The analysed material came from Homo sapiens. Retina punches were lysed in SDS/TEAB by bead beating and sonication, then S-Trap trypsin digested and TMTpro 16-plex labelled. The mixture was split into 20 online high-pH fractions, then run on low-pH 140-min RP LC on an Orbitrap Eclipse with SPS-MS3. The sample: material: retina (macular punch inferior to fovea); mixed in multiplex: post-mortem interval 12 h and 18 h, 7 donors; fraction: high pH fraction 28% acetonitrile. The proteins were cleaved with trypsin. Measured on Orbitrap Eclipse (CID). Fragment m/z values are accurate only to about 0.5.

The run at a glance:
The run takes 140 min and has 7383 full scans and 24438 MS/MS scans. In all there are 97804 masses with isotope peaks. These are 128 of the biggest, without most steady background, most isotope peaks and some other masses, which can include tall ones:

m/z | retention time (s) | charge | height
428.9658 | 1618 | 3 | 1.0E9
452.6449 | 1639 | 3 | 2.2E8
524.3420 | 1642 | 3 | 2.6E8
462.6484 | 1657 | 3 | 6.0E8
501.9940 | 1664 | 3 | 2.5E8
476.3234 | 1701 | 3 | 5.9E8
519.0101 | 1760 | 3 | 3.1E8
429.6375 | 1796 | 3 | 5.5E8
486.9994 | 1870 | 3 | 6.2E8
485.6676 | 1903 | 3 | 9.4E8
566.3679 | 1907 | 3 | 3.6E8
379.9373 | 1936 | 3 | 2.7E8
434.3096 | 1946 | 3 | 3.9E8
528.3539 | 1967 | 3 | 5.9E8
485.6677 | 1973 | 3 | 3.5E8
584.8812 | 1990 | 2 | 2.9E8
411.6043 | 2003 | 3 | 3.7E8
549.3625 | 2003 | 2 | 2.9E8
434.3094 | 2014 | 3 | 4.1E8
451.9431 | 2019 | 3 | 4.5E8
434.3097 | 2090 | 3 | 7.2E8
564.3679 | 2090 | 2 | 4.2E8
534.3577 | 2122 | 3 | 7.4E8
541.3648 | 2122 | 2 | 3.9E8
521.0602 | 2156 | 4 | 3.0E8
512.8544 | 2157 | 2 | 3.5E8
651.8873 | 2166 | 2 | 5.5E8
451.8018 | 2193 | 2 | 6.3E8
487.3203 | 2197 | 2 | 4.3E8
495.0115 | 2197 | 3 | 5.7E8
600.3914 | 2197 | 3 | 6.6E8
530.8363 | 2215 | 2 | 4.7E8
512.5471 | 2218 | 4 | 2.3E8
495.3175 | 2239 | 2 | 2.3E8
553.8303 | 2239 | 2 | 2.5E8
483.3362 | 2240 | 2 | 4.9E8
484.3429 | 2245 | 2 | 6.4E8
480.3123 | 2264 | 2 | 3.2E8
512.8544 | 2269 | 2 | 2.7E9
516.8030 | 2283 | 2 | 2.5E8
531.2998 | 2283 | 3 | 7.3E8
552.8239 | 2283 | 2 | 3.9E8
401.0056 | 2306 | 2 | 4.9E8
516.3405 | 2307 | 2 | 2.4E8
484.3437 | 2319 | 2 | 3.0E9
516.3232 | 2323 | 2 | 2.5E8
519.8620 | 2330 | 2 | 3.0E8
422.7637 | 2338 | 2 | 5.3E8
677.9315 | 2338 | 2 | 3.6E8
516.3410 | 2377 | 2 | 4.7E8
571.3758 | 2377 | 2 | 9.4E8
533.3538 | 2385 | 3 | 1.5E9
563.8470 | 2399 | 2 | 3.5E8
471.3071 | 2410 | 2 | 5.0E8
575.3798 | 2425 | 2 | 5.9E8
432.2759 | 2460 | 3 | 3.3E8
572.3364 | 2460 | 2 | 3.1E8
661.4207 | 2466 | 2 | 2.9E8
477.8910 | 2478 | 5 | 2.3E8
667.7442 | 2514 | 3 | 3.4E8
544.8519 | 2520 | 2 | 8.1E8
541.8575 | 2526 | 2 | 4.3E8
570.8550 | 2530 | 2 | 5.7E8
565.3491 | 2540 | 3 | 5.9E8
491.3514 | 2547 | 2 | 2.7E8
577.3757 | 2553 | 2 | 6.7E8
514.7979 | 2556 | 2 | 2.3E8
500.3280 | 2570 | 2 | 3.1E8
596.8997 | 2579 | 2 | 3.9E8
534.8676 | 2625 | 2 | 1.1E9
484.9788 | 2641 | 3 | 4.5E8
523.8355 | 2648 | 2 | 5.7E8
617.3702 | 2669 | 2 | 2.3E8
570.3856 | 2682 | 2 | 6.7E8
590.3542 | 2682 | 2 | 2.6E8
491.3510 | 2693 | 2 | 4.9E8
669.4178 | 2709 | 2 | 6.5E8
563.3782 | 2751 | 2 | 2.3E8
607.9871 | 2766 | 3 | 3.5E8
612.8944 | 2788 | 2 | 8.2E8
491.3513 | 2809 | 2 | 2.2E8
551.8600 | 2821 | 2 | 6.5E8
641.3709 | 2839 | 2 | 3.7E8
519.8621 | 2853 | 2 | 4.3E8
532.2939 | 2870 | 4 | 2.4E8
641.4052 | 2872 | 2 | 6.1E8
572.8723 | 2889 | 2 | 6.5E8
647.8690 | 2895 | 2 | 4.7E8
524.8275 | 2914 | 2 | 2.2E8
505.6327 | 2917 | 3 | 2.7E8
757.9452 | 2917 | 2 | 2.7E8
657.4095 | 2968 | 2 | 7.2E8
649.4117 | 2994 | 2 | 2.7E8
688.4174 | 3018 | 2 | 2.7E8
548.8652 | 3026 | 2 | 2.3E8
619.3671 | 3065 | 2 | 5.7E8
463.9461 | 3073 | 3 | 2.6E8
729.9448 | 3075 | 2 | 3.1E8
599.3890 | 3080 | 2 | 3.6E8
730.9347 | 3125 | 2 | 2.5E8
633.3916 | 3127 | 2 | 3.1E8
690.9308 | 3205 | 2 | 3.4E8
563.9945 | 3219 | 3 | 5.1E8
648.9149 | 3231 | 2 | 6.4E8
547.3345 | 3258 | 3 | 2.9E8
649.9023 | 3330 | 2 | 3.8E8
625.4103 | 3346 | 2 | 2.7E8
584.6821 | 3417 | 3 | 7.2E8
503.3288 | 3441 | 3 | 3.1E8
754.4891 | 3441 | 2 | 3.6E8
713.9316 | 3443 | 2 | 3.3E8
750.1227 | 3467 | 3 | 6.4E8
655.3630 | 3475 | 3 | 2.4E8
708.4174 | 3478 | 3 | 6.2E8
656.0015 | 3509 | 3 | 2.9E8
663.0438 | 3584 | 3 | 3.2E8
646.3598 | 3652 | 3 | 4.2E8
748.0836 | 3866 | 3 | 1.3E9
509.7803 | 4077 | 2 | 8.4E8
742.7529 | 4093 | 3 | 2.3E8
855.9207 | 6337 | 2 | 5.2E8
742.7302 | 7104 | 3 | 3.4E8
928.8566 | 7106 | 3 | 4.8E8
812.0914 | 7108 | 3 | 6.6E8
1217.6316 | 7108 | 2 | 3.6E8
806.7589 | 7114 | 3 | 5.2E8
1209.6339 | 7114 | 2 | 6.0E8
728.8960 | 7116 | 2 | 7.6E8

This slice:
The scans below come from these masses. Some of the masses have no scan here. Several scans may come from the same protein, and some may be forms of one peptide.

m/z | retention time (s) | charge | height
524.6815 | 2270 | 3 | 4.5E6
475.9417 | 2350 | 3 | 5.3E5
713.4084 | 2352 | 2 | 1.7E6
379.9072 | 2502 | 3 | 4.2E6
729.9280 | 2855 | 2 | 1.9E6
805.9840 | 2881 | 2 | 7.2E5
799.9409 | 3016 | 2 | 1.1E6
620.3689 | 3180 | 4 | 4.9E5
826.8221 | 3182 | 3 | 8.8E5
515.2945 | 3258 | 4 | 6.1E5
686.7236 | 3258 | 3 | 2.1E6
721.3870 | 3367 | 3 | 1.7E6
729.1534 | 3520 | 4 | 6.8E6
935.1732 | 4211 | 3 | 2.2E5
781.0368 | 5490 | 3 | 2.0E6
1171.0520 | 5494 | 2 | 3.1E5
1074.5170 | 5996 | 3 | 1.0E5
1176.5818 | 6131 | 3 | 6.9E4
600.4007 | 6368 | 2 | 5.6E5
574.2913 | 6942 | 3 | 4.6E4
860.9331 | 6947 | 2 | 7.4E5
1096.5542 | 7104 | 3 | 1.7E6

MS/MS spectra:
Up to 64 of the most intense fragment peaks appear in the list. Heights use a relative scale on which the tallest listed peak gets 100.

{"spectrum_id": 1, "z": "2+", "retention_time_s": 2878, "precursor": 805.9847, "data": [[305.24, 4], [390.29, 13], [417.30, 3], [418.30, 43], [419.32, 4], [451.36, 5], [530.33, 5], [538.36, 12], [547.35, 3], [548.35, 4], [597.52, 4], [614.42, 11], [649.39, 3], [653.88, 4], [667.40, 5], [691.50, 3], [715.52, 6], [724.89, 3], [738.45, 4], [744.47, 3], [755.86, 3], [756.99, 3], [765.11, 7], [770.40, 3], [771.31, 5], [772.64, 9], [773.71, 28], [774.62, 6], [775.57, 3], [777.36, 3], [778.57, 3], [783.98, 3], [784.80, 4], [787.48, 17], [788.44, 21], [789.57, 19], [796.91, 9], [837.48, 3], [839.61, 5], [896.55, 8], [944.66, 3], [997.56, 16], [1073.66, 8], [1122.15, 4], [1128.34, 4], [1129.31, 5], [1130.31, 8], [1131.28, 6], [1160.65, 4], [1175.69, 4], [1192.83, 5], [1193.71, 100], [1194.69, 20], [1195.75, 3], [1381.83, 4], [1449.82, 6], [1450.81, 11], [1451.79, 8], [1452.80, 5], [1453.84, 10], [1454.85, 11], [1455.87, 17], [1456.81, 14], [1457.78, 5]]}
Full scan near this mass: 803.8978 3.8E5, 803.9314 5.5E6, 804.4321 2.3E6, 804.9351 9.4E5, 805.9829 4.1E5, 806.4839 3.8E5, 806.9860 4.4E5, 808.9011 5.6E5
Rank 1: [+304.2071]-LPVTGTAESK[+304.2071]
Conf.: confident, 99%
Lower-ranked matches: none
Protein: Ankyrin-2 (ANK2, Q01484)
Annotation:
* 1193.71 = y9
* 418.30 = b1
* 1194.69 = y9 isotope
* 997.56 = y7
* 390.29 = a1
* 538.36 = y2
* 614.42 = b3
* 772.64 = b5
* 796.91 = precursor-H2O++
* 896.55 = y6
* 1073.66 = b8
* 715.52 = b4
* 839.61 = y5
* 667.40 = y3
* 451.36 = y1
* 1175.69 = y9-H2O
* 1160.65 = b9
* 738.45 = y4
* 419.32 = b1 isotope
* 649.39 = y3-H2O
* 944.66 = b7

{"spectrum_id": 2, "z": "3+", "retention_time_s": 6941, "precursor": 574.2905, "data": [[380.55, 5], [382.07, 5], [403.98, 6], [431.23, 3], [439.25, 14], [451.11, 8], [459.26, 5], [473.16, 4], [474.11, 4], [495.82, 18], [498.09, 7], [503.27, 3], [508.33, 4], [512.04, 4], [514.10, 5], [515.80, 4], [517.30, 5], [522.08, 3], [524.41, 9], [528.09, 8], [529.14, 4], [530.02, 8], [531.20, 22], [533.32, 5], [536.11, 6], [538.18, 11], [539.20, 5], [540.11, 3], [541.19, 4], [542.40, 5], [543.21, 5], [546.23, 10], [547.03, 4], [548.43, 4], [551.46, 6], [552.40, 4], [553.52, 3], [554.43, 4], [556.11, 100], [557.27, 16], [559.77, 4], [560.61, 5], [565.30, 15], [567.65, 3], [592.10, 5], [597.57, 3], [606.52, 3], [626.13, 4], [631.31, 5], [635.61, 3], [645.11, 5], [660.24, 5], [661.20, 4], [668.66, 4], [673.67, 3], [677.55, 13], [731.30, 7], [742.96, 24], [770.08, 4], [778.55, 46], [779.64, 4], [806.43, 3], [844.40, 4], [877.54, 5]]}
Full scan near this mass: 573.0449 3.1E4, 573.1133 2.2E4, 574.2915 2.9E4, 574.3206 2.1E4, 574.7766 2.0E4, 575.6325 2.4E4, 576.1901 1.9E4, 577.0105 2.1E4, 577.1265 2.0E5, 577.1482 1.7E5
Rank 1: [+304.2071]-TVDWALAEYMAF
Conf.: probable, 90%
Lower-ranked matches: none
Protein: 2-oxoglutarate dehydrogenase complex component E1 (OGDH, Q02218) (or a close relative)
Annotation:
* 778.55 = b11++
* 742.96 = b10++
* 531.20 = y4
* 495.82 = b6++
* 439.25 = b5++
* 677.55 = b9++
* 731.30 = y6
* 660.24 = y5
* 877.54 = b5
* 844.40 = y7
* 806.43 = b4

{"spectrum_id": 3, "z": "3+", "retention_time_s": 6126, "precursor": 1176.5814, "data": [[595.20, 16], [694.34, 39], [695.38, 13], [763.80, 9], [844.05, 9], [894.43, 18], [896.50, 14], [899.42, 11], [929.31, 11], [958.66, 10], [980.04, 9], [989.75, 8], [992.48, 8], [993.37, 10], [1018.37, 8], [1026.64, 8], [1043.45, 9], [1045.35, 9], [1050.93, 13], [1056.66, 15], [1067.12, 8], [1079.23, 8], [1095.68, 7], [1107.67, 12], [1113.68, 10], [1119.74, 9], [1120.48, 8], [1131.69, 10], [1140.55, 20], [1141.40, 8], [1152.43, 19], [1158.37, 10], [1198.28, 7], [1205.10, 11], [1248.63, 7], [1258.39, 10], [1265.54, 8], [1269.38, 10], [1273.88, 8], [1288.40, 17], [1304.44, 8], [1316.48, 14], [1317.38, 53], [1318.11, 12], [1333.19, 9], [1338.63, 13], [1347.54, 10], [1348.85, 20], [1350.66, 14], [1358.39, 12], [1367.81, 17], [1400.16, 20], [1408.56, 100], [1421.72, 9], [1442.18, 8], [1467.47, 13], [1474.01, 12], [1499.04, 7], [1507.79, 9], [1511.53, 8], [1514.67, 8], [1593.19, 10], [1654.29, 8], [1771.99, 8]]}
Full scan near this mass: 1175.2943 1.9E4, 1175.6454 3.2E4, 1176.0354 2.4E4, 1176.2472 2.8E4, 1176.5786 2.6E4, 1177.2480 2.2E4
Rank 1: [+304.2071]-NPNAVVTLENWQFEEWGSQVTVVSSDMR picked at isotope +1
Conf.: probable, 90%
Lower-ranked matches: none
Protein: Protein arginine N-methyltransferase 5 (PRMT5, O14744)
Annotation:
* 1408.56 = b22-H2O++
* 1317.38 = b20++
* 694.34 = y6
* 894.43 = y8
* 1367.81 = b21++
* 595.20 = y5
* 1338.63 = b10-H2O
* 695.38 = y6 isotope
* 929.31 = y16++
* 899.42 = b6
* 993.37 = y9 or y17++
* 1113.68 = b8
* 1131.69 = b16++
* 1265.54 = y12
* 1095.68 = b8-H2O
* 1248.63 = y12-NH3

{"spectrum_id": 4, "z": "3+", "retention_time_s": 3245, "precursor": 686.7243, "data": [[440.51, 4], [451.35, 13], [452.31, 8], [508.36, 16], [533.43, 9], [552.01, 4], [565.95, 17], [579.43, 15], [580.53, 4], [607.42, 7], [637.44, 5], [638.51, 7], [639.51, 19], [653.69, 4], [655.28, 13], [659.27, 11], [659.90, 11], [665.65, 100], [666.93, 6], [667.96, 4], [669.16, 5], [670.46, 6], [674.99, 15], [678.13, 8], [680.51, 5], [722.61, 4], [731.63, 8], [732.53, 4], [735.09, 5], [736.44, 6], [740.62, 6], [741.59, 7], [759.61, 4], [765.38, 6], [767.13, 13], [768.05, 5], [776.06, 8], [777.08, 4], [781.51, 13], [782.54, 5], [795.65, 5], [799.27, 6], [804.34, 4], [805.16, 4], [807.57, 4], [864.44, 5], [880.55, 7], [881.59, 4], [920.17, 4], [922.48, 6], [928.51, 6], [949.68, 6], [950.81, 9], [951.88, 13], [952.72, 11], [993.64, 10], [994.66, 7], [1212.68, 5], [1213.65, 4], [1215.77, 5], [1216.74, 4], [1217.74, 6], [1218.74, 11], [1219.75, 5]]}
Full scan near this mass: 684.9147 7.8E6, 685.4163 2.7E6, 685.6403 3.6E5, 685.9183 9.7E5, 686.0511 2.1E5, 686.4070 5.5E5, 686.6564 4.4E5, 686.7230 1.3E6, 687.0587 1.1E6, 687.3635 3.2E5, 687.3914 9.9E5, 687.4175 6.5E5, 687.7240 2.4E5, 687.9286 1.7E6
Rank 1: [+304.2071]-EYVIALHM[+15.9949]TTAGK[+304.2071]
Conf.: confident, 99%
Lower-ranked matches: none
Protein: Recoverin (RCVRN, P35243)
Annotation:
* 639.51 = b8++
* 565.95 = b7++
* 508.36 = y2
* 579.43 = y3
* 781.51 = y5
* 451.35 = y1
* 767.13 = b11-H2O++
* 993.64 = b6
* 533.43 = y7++
* 731.63 = y11++ or b10-H2O++
* 776.06 = b11++
* 880.55 = b5
* 994.66 = b6 isotope
* 740.62 = b10++
* 928.51 = y6
* 680.51 = y4
* 782.54 = y5 isotope
* 580.53 = y3 isotope
* 881.59 = b5 isotope

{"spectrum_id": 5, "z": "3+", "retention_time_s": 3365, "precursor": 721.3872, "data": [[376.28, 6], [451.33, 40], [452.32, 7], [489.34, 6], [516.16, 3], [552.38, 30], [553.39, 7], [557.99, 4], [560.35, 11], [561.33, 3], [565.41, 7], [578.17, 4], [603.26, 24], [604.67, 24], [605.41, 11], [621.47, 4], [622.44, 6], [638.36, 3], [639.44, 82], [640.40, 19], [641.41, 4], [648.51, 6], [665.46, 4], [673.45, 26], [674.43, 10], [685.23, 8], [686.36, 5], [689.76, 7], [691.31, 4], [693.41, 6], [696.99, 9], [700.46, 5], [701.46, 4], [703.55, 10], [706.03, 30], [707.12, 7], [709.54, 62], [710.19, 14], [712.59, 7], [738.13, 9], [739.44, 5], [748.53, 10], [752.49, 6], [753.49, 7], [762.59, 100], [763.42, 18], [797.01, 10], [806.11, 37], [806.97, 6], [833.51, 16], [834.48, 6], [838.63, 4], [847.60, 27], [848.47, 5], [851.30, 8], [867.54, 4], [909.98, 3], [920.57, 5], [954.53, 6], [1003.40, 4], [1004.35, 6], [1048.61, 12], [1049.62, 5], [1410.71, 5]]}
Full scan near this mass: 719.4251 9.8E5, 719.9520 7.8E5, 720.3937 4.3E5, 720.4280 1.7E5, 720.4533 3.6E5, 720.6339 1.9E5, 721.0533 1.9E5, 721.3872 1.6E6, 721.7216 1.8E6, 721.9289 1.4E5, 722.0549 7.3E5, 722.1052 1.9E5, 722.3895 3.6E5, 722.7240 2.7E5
Rank 1: [+304.2071]-ALAIC[+57.0215]SQC[+57.0215]SDISTK[+304.2071]
Conf.: confident, 99%
Lower-ranked matches: none
Protein: RNA-binding protein RO60 (RO60, P10155)
Annotation:
* 762.59 = b11++
* 639.44 = y3
* 451.33 = y1
* 806.11 = b12++
* 706.03 = b10++
* 552.38 = y2
* 847.60 = b13-H2O++
* 673.45 = b4
* 604.67 = b8++
* 640.40 = y3 isotope
* 833.51 = b5
* 1048.61 = b7
* 560.35 = b3
* 797.01 = b12-H2O++
* 674.43 = b4 isotope
* 696.99 = b10-H2O++
* 553.39 = y2 isotope
* 753.49 = b11-H2O++
* 452.32 = y1 isotope
* 834.48 = b5 isotope
* 752.49 = y4
* 376.28 = b1
* 648.51 = b9++
* 489.34 = b2
* 954.53 = y6
* 920.57 = b6
* 1049.62 = b7 isotope
* 1410.71 = b10
* 557.99 = y7++
* 665.46 = y9++
* 867.54 = y5
* 621.47 = y3-H2O
* 561.33 = b3 isotope

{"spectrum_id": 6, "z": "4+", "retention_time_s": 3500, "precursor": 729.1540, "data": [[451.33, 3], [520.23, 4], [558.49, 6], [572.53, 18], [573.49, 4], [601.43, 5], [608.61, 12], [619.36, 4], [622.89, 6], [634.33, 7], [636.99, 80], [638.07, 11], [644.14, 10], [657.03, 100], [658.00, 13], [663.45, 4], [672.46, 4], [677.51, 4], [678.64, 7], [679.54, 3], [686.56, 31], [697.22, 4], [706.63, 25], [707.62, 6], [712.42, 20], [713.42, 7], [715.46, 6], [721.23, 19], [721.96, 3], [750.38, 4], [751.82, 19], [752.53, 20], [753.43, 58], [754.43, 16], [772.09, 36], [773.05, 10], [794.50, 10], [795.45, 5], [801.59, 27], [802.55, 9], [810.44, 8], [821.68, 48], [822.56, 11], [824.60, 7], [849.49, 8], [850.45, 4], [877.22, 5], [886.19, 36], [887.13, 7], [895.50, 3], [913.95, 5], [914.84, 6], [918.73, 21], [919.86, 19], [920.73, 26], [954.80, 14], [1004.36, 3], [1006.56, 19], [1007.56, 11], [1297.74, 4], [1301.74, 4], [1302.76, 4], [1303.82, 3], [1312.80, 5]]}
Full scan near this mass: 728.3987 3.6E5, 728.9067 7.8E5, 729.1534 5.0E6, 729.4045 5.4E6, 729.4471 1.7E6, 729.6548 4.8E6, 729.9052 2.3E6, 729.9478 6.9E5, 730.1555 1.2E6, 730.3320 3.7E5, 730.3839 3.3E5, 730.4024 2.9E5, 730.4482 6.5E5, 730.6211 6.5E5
Rank 1: [+304.2071]-GLYDGPVHEVMVPAK[+304.2071]PGSGAPAR
Conf.: confident, 99%
Lower-ranked matches: none
Protein: Dihydropyrimidinase-related protein 4 (DPYSL4, O14531)
Annotation:
* 657.03 = y11++
* 636.99 = b9++ or y16+++
* 753.43 = b4
* 821.68 = y14++
* 886.19 = y15++
* 772.09 = y13++
* 686.56 = b10++
* 801.59 = b12++
* 706.63 = y12++
* 712.42 = y8
* 721.23 = y19+++
* 751.82 = b11++
* 1006.56 = b7
* 572.53 = b8++
* 754.43 = b4 isotope
* 954.80 = y16++
* 608.61 = y10++
* 1007.56 = b7 isotope
* 810.44 = b5
* 713.42 = y8 isotope
* 558.49 = y6
* 1312.80 = y11
* 1004.36 = y17++

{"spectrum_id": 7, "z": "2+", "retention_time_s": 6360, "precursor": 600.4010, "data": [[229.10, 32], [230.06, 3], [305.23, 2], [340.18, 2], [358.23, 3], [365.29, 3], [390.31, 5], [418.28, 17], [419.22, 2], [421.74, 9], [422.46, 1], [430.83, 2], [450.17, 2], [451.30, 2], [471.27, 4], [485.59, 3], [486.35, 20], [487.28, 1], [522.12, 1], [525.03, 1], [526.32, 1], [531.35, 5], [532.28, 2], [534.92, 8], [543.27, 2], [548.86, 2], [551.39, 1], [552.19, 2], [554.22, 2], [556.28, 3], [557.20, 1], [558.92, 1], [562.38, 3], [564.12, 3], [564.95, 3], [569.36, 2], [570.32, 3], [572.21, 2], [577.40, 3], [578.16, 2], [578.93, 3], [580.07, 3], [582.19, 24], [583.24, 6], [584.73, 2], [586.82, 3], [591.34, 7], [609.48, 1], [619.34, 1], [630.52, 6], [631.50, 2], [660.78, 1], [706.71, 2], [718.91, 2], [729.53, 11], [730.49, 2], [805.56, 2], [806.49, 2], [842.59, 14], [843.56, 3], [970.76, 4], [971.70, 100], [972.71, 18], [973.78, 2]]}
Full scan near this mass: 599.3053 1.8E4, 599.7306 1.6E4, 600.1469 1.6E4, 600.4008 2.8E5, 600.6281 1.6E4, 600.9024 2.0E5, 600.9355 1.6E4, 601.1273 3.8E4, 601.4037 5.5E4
Rank 1: [+304.2071]-ILVVIEPL
Conf.: confident, 99%
Lower-ranked matches: none
Protein: Splicing factor 3B subunit 1 (SF3B1, O75533)
Annotation:
* 971.70 = b6
* 229.10 = y2
* 972.71 = b6 isotope
* 418.28 = b1
* 842.59 = b5
* 729.53 = b4
* 591.34 = precursor-H2O++
* 630.52 = b3
* 531.35 = b2
* 390.31 = a1
* 471.27 = y4
* 570.32 = y5
* 843.56 = b5 isotope
* 358.23 = y3
* 730.49 = b4 isotope
* 419.22 = b1 isotope
* 340.18 = y3-H2O
* 631.50 = b3 isotope
* 532.28 = b2 isotope

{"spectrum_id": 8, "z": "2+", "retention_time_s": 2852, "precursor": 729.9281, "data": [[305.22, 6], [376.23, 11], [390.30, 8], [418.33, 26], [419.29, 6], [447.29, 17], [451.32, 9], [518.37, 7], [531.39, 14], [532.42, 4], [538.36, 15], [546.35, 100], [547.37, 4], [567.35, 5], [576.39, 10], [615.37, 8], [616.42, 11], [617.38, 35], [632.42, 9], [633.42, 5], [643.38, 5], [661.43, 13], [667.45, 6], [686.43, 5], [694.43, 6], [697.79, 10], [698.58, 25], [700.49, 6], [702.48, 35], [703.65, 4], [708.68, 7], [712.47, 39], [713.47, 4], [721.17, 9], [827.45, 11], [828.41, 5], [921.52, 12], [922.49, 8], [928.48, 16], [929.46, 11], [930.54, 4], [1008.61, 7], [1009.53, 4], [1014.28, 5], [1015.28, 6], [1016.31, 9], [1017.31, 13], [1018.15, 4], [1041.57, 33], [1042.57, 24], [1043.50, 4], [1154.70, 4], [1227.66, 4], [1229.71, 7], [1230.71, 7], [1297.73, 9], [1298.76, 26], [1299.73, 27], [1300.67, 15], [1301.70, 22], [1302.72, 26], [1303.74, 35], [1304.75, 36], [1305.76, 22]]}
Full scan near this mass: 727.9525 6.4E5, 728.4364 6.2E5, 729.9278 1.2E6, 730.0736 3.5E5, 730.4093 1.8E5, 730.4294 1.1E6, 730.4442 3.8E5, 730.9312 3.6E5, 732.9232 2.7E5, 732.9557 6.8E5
Rank 1: [+304.2071]-ILTC[+57.0215]ESK[+304.2071]
Conf.: probable, 90%
Lower-ranked matches: none
Protein: Cell adhesion molecule 2 (CADM2, Q8N3J6)
Annotation:
* 1041.57 = y6
* 418.33 = b1
* 1042.57 = y6 isotope
* 928.48 = y5
* 538.36 = y2
* 531.39 = b2
* 921.52 = b5
* 929.46 = y5 isotope
* 827.45 = y4
* 632.42 = b3
* 721.17 = precursor-H2O++
* 451.32 = y1
* 615.37 = b3-NH3
* 390.30 = a1
* 922.49 = b5 isotope
* 1008.61 = b6
* 419.29 = b1 isotope
* 667.45 = y3
* 633.42 = b3 isotope
* 828.41 = y4 isotope
* 532.42 = b2 isotope
* 1009.53 = b6 isotope

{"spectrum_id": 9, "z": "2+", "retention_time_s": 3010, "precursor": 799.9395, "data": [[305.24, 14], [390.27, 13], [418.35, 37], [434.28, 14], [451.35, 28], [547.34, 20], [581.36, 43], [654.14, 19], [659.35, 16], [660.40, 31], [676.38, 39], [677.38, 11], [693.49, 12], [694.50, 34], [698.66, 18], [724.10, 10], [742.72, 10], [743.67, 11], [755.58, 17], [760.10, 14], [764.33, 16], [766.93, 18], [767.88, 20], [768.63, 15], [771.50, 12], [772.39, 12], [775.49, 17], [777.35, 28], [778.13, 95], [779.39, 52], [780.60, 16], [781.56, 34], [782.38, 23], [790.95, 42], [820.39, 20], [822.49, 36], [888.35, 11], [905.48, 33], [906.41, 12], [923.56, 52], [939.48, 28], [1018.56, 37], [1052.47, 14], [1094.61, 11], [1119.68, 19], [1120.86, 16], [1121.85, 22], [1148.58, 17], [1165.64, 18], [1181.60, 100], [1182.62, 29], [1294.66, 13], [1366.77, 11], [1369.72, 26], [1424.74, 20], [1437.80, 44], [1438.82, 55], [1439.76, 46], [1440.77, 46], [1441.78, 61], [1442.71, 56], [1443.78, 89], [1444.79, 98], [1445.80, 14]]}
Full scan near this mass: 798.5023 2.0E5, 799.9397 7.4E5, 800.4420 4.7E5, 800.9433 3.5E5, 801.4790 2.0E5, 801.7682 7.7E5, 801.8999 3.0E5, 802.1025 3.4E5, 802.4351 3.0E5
Rank 1: [+304.2071]-LYLQTPTSSER
Conf.: confident, 99%
Lower-ranked matches: none
Protein: Ankyrin-2 (ANK2, Q01484)
Annotation:
* 1181.60 = y10
* 923.56 = b5
* 581.36 = b2
* 790.95 = precursor-H2O++
* 676.38 = y6
* 1018.56 = y9
* 418.35 = b1
* 822.49 = b4
* 694.50 = b3
* 905.48 = y8
* 1182.62 = y10 isotope
* 777.35 = y7
* 1424.74 = b10
* 659.35 = y6-NH3
* 390.27 = a1
* 906.41 = y8 isotope
* 677.38 = y6 isotope

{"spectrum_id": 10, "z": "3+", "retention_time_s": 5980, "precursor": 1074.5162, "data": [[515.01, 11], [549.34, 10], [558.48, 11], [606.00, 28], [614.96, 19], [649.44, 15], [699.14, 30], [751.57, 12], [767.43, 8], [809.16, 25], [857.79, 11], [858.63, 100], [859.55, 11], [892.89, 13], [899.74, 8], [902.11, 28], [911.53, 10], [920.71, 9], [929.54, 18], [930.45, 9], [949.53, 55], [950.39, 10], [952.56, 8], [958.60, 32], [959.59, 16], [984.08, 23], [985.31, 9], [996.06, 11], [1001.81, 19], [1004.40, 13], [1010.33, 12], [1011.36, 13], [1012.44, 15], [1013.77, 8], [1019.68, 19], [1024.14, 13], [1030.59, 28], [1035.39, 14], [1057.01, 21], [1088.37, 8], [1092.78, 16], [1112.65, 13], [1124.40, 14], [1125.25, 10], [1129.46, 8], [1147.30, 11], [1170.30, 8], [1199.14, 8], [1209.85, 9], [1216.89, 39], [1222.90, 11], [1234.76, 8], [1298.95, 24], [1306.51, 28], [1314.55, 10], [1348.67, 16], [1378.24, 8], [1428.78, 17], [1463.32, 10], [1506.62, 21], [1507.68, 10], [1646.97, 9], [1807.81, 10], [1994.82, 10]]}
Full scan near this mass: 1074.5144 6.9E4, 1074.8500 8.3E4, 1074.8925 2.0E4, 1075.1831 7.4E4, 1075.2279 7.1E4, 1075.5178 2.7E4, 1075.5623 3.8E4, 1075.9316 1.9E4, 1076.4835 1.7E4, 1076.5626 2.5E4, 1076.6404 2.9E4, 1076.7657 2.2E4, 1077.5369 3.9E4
Rank 1: [+304.2071]-ASWHELSISVSDVSLSDEGQYTC[+57.0215]SLF
Conf.: confident, 99%
Lower-ranked matches: none
Protein: Cell adhesion molecule 2 (CADM2, Q8N3J6)
Annotation:
* 858.63 = b13++
* 949.53 = b15-H2O++
* 1216.89 = b20++
* 958.60 = b15++
* 902.11 = b14++
* 1306.51 = y11
* 809.16 = b12++
* 1506.62 = y13
* 614.96 = b8++
* 1428.78 = b23++
* 1348.67 = b22++
* 649.44 = b3
* 1124.40 = b18++
* 751.57 = b11++
* 515.01 = b6++
* 558.48 = b7++
* 1463.32 = b24-H2O++
* 1807.81 = y16
* 1507.68 = y13 isotope

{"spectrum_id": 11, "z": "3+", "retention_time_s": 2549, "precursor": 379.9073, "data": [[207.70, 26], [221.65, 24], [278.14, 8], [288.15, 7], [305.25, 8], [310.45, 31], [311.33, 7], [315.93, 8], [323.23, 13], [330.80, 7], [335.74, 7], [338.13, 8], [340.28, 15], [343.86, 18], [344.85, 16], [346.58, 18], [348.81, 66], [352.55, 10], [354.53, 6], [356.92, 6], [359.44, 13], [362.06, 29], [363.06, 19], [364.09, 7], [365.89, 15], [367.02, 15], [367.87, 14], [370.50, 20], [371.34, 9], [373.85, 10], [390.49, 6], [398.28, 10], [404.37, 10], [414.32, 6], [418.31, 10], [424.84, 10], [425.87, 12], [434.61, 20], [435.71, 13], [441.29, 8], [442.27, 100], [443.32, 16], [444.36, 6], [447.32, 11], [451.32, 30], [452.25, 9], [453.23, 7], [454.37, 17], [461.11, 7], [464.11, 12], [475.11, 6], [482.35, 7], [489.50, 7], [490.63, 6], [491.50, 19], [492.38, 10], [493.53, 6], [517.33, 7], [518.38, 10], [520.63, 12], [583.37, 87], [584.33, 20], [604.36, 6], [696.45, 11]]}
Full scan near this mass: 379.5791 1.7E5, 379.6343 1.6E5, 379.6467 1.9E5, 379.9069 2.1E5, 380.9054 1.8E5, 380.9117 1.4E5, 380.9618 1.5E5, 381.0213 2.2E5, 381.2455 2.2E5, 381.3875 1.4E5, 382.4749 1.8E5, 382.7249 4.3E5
Rank 1: not identified

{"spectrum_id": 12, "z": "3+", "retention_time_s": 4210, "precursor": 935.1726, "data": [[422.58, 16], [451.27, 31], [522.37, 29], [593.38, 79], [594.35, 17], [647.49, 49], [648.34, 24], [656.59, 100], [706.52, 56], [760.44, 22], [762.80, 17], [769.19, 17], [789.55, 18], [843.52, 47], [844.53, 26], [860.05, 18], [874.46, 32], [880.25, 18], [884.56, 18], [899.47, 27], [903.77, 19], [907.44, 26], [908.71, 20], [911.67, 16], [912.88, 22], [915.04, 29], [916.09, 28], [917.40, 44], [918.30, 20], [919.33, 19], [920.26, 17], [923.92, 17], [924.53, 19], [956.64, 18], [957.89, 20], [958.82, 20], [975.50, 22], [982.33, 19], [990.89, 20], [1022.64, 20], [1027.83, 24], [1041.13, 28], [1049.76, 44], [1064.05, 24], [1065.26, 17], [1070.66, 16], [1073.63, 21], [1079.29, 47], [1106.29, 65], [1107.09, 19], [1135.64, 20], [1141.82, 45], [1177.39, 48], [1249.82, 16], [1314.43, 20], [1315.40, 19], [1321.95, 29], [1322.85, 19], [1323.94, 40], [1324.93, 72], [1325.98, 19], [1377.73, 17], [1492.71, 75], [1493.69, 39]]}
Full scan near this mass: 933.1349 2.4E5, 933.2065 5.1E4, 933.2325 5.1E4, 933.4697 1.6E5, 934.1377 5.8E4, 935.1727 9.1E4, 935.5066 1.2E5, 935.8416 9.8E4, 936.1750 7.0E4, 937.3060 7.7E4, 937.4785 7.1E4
Rank 1: [+304.2071]-GGIDINTC[+57.0215]NQN[+0.9840]GLNALHLAAK[+304.2071]
Conf.: probable, 90%
Lower-ranked matches: none
Protein: Ankyrin-2 (ANK2, Q01484)
Annotation:
* 656.59 = y10++
* 593.38 = y3
* 1492.71 = b11
* 1106.29 = b18++
* 706.52 = y4
* 647.49 = b4
* 1177.39 = b20++
* 1079.29 = y17++
* 843.52 = y5
* 1141.82 = b19++ or y8
* 1049.76 = b17++
* 1493.69 = b11 isotope
* 874.46 = b6
* 451.27 = y1
* 915.04 = y14++
* 522.37 = y2
* 844.53 = y5 isotope
* 648.34 = b4 isotope
* 760.44 = b5
* 975.50 = b7
* 1022.64 = y16++
* 1135.64 = b8
* 924.53 = b15++
* 956.64 = y6
* 1377.73 = b10
* 594.35 = y3 isotope

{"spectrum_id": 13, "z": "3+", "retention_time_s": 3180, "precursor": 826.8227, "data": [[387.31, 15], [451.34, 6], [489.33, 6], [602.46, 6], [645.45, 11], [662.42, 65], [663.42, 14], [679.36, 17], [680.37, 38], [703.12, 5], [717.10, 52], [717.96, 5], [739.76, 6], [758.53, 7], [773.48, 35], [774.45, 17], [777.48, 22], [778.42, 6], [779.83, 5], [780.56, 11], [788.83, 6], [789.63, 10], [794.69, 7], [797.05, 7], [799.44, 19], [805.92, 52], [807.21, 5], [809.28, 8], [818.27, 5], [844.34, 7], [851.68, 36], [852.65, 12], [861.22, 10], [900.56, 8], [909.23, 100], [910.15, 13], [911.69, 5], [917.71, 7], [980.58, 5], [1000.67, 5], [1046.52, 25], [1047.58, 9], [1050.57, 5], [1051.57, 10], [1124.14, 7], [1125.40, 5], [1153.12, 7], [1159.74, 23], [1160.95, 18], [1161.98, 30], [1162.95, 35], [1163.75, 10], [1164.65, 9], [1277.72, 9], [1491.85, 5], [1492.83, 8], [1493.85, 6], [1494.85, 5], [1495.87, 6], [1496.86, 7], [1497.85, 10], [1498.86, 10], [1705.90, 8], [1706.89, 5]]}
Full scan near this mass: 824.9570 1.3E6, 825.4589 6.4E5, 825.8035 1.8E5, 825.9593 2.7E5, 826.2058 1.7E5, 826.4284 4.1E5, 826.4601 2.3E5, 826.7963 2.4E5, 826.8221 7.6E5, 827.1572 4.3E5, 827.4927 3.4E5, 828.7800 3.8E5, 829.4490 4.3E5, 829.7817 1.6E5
Rank 1: [+304.2071]-NLLIQNK[+304.2071]PGDDPNK[+304.2071]
Conf.: confident, 99%
Lower-ranked matches: none
Protein: Nuclear pore complex protein Nup214 (NUP214, P35658)
Annotation:
* 909.23 = b11++
* 662.42 = y3
* 717.10 = b7++
* 851.68 = b10++
* 1046.52 = y7
* 777.48 = y4
* 663.42 = y3 isotope
* 645.45 = b3
* 861.22 = y10++
* 1047.58 = y7 isotope
* 917.71 = y11++
* 758.53 = b4
* 797.05 = y9++
* 451.34 = y1
* 778.42 = y4 isotope
* 1000.67 = b6

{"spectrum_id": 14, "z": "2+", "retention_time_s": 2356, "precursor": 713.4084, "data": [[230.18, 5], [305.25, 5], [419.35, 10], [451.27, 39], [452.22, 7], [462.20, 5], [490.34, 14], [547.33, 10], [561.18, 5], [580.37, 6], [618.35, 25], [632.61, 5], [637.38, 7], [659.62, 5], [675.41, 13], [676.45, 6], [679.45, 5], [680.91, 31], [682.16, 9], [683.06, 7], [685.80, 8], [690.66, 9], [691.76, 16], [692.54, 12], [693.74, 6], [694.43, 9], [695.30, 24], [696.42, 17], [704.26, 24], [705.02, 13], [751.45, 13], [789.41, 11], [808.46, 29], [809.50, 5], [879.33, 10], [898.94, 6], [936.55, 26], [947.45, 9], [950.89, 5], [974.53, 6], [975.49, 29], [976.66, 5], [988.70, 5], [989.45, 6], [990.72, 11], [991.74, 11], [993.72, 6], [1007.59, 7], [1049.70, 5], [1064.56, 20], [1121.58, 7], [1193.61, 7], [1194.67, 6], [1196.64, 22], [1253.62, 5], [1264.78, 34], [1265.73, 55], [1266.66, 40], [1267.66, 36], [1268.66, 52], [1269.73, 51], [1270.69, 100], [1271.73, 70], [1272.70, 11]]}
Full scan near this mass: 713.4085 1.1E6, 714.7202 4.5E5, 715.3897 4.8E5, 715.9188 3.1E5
Rank 1: [+304.2071]-GGAGAGGGWK[+304.2071]
Conf.: confident, 99%
Lower-ranked matches: none
Protein: Golgi apparatus protein 1 (GLG1, Q92896)
Annotation:
* 451.27 = y1
* 975.49 = b9
* 808.46 = y5
* 936.55 = y7
* 618.35 = b5
* 704.26 = precursor-H2O++
* 1064.56 = y9
* 490.34 = b3
* 675.41 = b6
* 751.45 = y4
* 789.41 = b8
* 547.33 = b4
* 419.35 = b2
* 694.43 = y3
* 947.45 = a9
* 637.38 = y2
* 1007.59 = y8
* 452.22 = y1 isotope
* 989.45 = y8-H2O
* 976.66 = b9 isotope
* 462.20 = a3
* 809.50 = y5 isotope

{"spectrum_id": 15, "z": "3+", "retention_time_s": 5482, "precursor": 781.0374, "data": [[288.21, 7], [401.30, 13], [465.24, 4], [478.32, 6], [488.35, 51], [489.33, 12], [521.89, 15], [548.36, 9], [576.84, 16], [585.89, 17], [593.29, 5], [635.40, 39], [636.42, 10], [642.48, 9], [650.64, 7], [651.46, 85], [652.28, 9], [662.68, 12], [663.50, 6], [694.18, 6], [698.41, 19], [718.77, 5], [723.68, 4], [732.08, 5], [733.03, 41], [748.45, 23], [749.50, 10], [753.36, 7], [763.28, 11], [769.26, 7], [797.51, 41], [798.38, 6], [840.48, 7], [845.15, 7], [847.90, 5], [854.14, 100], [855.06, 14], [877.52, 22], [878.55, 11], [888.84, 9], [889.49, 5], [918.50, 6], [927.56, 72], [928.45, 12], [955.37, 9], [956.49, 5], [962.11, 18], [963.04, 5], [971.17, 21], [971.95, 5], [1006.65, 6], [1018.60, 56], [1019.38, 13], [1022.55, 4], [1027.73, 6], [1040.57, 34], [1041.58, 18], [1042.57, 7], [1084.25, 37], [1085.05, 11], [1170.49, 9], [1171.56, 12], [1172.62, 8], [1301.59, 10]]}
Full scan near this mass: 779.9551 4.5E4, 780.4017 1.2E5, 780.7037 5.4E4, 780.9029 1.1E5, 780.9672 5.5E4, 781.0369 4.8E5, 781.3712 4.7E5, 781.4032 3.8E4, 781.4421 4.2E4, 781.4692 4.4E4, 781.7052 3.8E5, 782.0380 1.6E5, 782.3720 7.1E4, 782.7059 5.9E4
Rank 1: [+304.2071]-C[+57.0215]QC[+57.0215]SDSQMYEIFSIIR
Conf.: confident, 99%
Lower-ranked matches: none
Protein: Dihydropyrimidinase-related protein 4 (DPYSL4, O14531)
Annotation:
* 854.14 = b11++
* 651.46 = b8++
* 927.56 = b12++
* 1018.60 = b14-H2O++
* 488.35 = y4
* 733.03 = b9++
* 797.51 = b10++
* 635.40 = y5
* 1084.25 = b15++
* 1040.57 = y8
* 748.45 = y6
* 877.52 = y7
* 971.17 = b13++
* 1041.58 = y8 isotope
* 962.11 = b13-H2O++
* 521.89 = b6++
* 401.30 = y3
* 1171.56 = y9
* 489.33 = y4 isotope
* 878.55 = y7 isotope
* 749.50 = y6 isotope
* 636.42 = y5 isotope
* 1301.59 = b8
* 1170.49 = b7
* 642.48 = b8-H2O++
* 955.37 = b5
* 1172.62 = y9 isotope
* 288.21 = y2
* 650.64 = y10++
* 840.48 = b4
* 753.36 = b3
* 918.50 = b12-H2O++
* 1027.73 = b14++
* 956.49 = b5 isotope
* 593.29 = b2
* 465.24 = b1
* 1022.55 = y8-H2O

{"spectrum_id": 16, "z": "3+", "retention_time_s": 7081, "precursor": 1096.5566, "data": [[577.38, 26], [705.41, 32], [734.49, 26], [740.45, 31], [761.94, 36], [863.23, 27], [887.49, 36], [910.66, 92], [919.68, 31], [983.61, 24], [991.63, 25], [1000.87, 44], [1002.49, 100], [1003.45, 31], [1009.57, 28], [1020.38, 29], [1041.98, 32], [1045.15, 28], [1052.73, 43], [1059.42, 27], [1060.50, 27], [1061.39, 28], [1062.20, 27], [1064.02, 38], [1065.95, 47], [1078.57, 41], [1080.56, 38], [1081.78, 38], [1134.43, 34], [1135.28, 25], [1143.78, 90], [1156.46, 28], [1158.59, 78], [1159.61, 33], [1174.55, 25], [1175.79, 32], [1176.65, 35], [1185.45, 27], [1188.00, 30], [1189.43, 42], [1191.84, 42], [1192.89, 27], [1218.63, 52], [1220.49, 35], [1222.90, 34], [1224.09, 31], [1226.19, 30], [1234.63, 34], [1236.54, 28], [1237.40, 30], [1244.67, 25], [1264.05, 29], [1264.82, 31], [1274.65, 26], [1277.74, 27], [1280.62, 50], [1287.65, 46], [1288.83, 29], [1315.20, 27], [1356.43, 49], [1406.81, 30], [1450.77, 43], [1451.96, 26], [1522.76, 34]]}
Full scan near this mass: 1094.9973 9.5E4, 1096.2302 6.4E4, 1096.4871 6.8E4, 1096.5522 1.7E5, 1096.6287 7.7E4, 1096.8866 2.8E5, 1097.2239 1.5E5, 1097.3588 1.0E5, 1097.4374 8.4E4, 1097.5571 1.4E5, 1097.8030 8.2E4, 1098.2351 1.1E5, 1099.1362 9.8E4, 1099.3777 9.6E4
Rank 1: [+304.2071]-TLSSSTQASIEIDSLYEGVDFYTSITR
Conf.: probable, 90%
Lower-ranked matches: none
Protein: Heat shock-related 70 kDa protein 2 (HSPA2, P54652)
Annotation:
* 1002.49 = y8
* 910.66 = b15-H2O++
* 1143.78 = b19++
* 1158.59 = y10
* 1280.62 = b10
* 1356.43 = b22++
* 1065.95 = b17++
* 1287.65 = y11
* 1450.77 = y12
* 1080.56 = b8
* 887.49 = y7
* 1522.76 = b12
* 1159.61 = y10 isotope
* 740.45 = y6
* 919.68 = b15++
* 1003.45 = y8 isotope
* 1406.81 = b23++
* 1288.83 = y11 isotope
* 1061.39 = y18++
* 1009.57 = b7
* 863.23 = b14++
* 1451.96 = y12 isotope
* 577.38 = y5
* 1274.65 = b21++
* 991.63 = b7-H2O

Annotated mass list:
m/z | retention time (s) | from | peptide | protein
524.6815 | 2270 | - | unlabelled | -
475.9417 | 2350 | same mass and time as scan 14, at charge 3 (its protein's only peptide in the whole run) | [+304.2071]-GGAGAGGGWK[+304.2071] | GLG1 (rests on one peptide)
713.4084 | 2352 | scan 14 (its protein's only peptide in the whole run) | [+304.2071]-GGAGAGGGWK[+304.2071] | GLG1 (rests on one peptide)
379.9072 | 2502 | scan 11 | unlabelled | -
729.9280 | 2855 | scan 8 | [+304.2071]-ILTC[+57.0215]ESK[+304.2071] | CADM2
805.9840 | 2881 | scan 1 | [+304.2071]-LPVTGTAESK[+304.2071] | ANK2
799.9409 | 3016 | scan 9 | [+304.2071]-LYLQTPTSSER | ANK2
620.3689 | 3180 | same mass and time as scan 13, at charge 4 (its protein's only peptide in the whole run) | [+304.2071]-NLLIQNK[+304.2071]PGDDPNK[+304.2071] | NUP214 (rests on one peptide)
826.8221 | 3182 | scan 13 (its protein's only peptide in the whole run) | [+304.2071]-NLLIQNK[+304.2071]PGDDPNK[+304.2071] | NUP214 (rests on one peptide)
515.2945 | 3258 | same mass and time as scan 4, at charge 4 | [+304.2071]-EYVIALHM[+15.9949]TTAGK[+304.2071] | RCVRN
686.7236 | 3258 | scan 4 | [+304.2071]-EYVIALHM[+15.9949]TTAGK[+304.2071] | RCVRN
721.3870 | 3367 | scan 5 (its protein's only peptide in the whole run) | [+304.2071]-ALAIC[+57.0215]SQC[+57.0215]SDISTK[+304.2071] | RO60 (rests on one peptide)
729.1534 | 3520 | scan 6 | [+304.2071]-GLYDGPVHEVMVPAK[+304.2071]PGSGAPAR | DPYSL4
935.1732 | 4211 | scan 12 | [+304.2071]-GGIDINTC[+57.0215]NQN[+0.9840]GLNALHLAAK[+304.2071] | ANK2
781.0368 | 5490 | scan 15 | [+304.2071]-C[+57.0215]QC[+57.0215]SDSQMYEIFSIIR | DPYSL4
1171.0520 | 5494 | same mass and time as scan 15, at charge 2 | [+304.2071]-C[+57.0215]QC[+57.0215]SDSQMYEIFSIIR | DPYSL4
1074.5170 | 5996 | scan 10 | [+304.2071]-ASWHELSISVSDVSLSDEGQYTC[+57.0215]SLF | CADM2
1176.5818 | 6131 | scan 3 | [+304.2071]-NPNAVVTLENWQFEEWGSQVTVVSSDMR picked at isotope +1 | PRMT5
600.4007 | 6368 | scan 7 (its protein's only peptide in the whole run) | [+304.2071]-ILVVIEPL | SF3B1 (rests on one peptide)
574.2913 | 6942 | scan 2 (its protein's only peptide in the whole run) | [+304.2071]-TVDWALAEYMAF | OGDH (or a close relative) (rests on one peptide)
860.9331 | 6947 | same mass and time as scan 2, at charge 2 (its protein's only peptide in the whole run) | [+304.2071]-TVDWALAEYMAF | OGDH (or a close relative) (rests on one peptide)
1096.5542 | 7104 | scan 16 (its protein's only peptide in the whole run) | [+304.2071]-TLSSSTQASIEIDSLYEGVDFYTSITR | HSPA2 (rests on one peptide)

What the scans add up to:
- Scans 1, 9 and 12: 3 peptides of Ankyrin-2 (ANK2, Q01484). These scans cover residues 53-73, 2056-2065 and 3810-3820 of its 3957 residues.
- Scans 6 and 15: 2 peptides of Dihydropyrimidinase-related protein 4 (DPYSL4, O14531). These scans cover residues 174-189 and 497-519 of its 572 residues.
- Scans 8 and 10: 2 peptides of Cell adhesion molecule 2 (CADM2, Q8N3J6). These scans cover residues 82-107 and 245-251 of its 435 residues.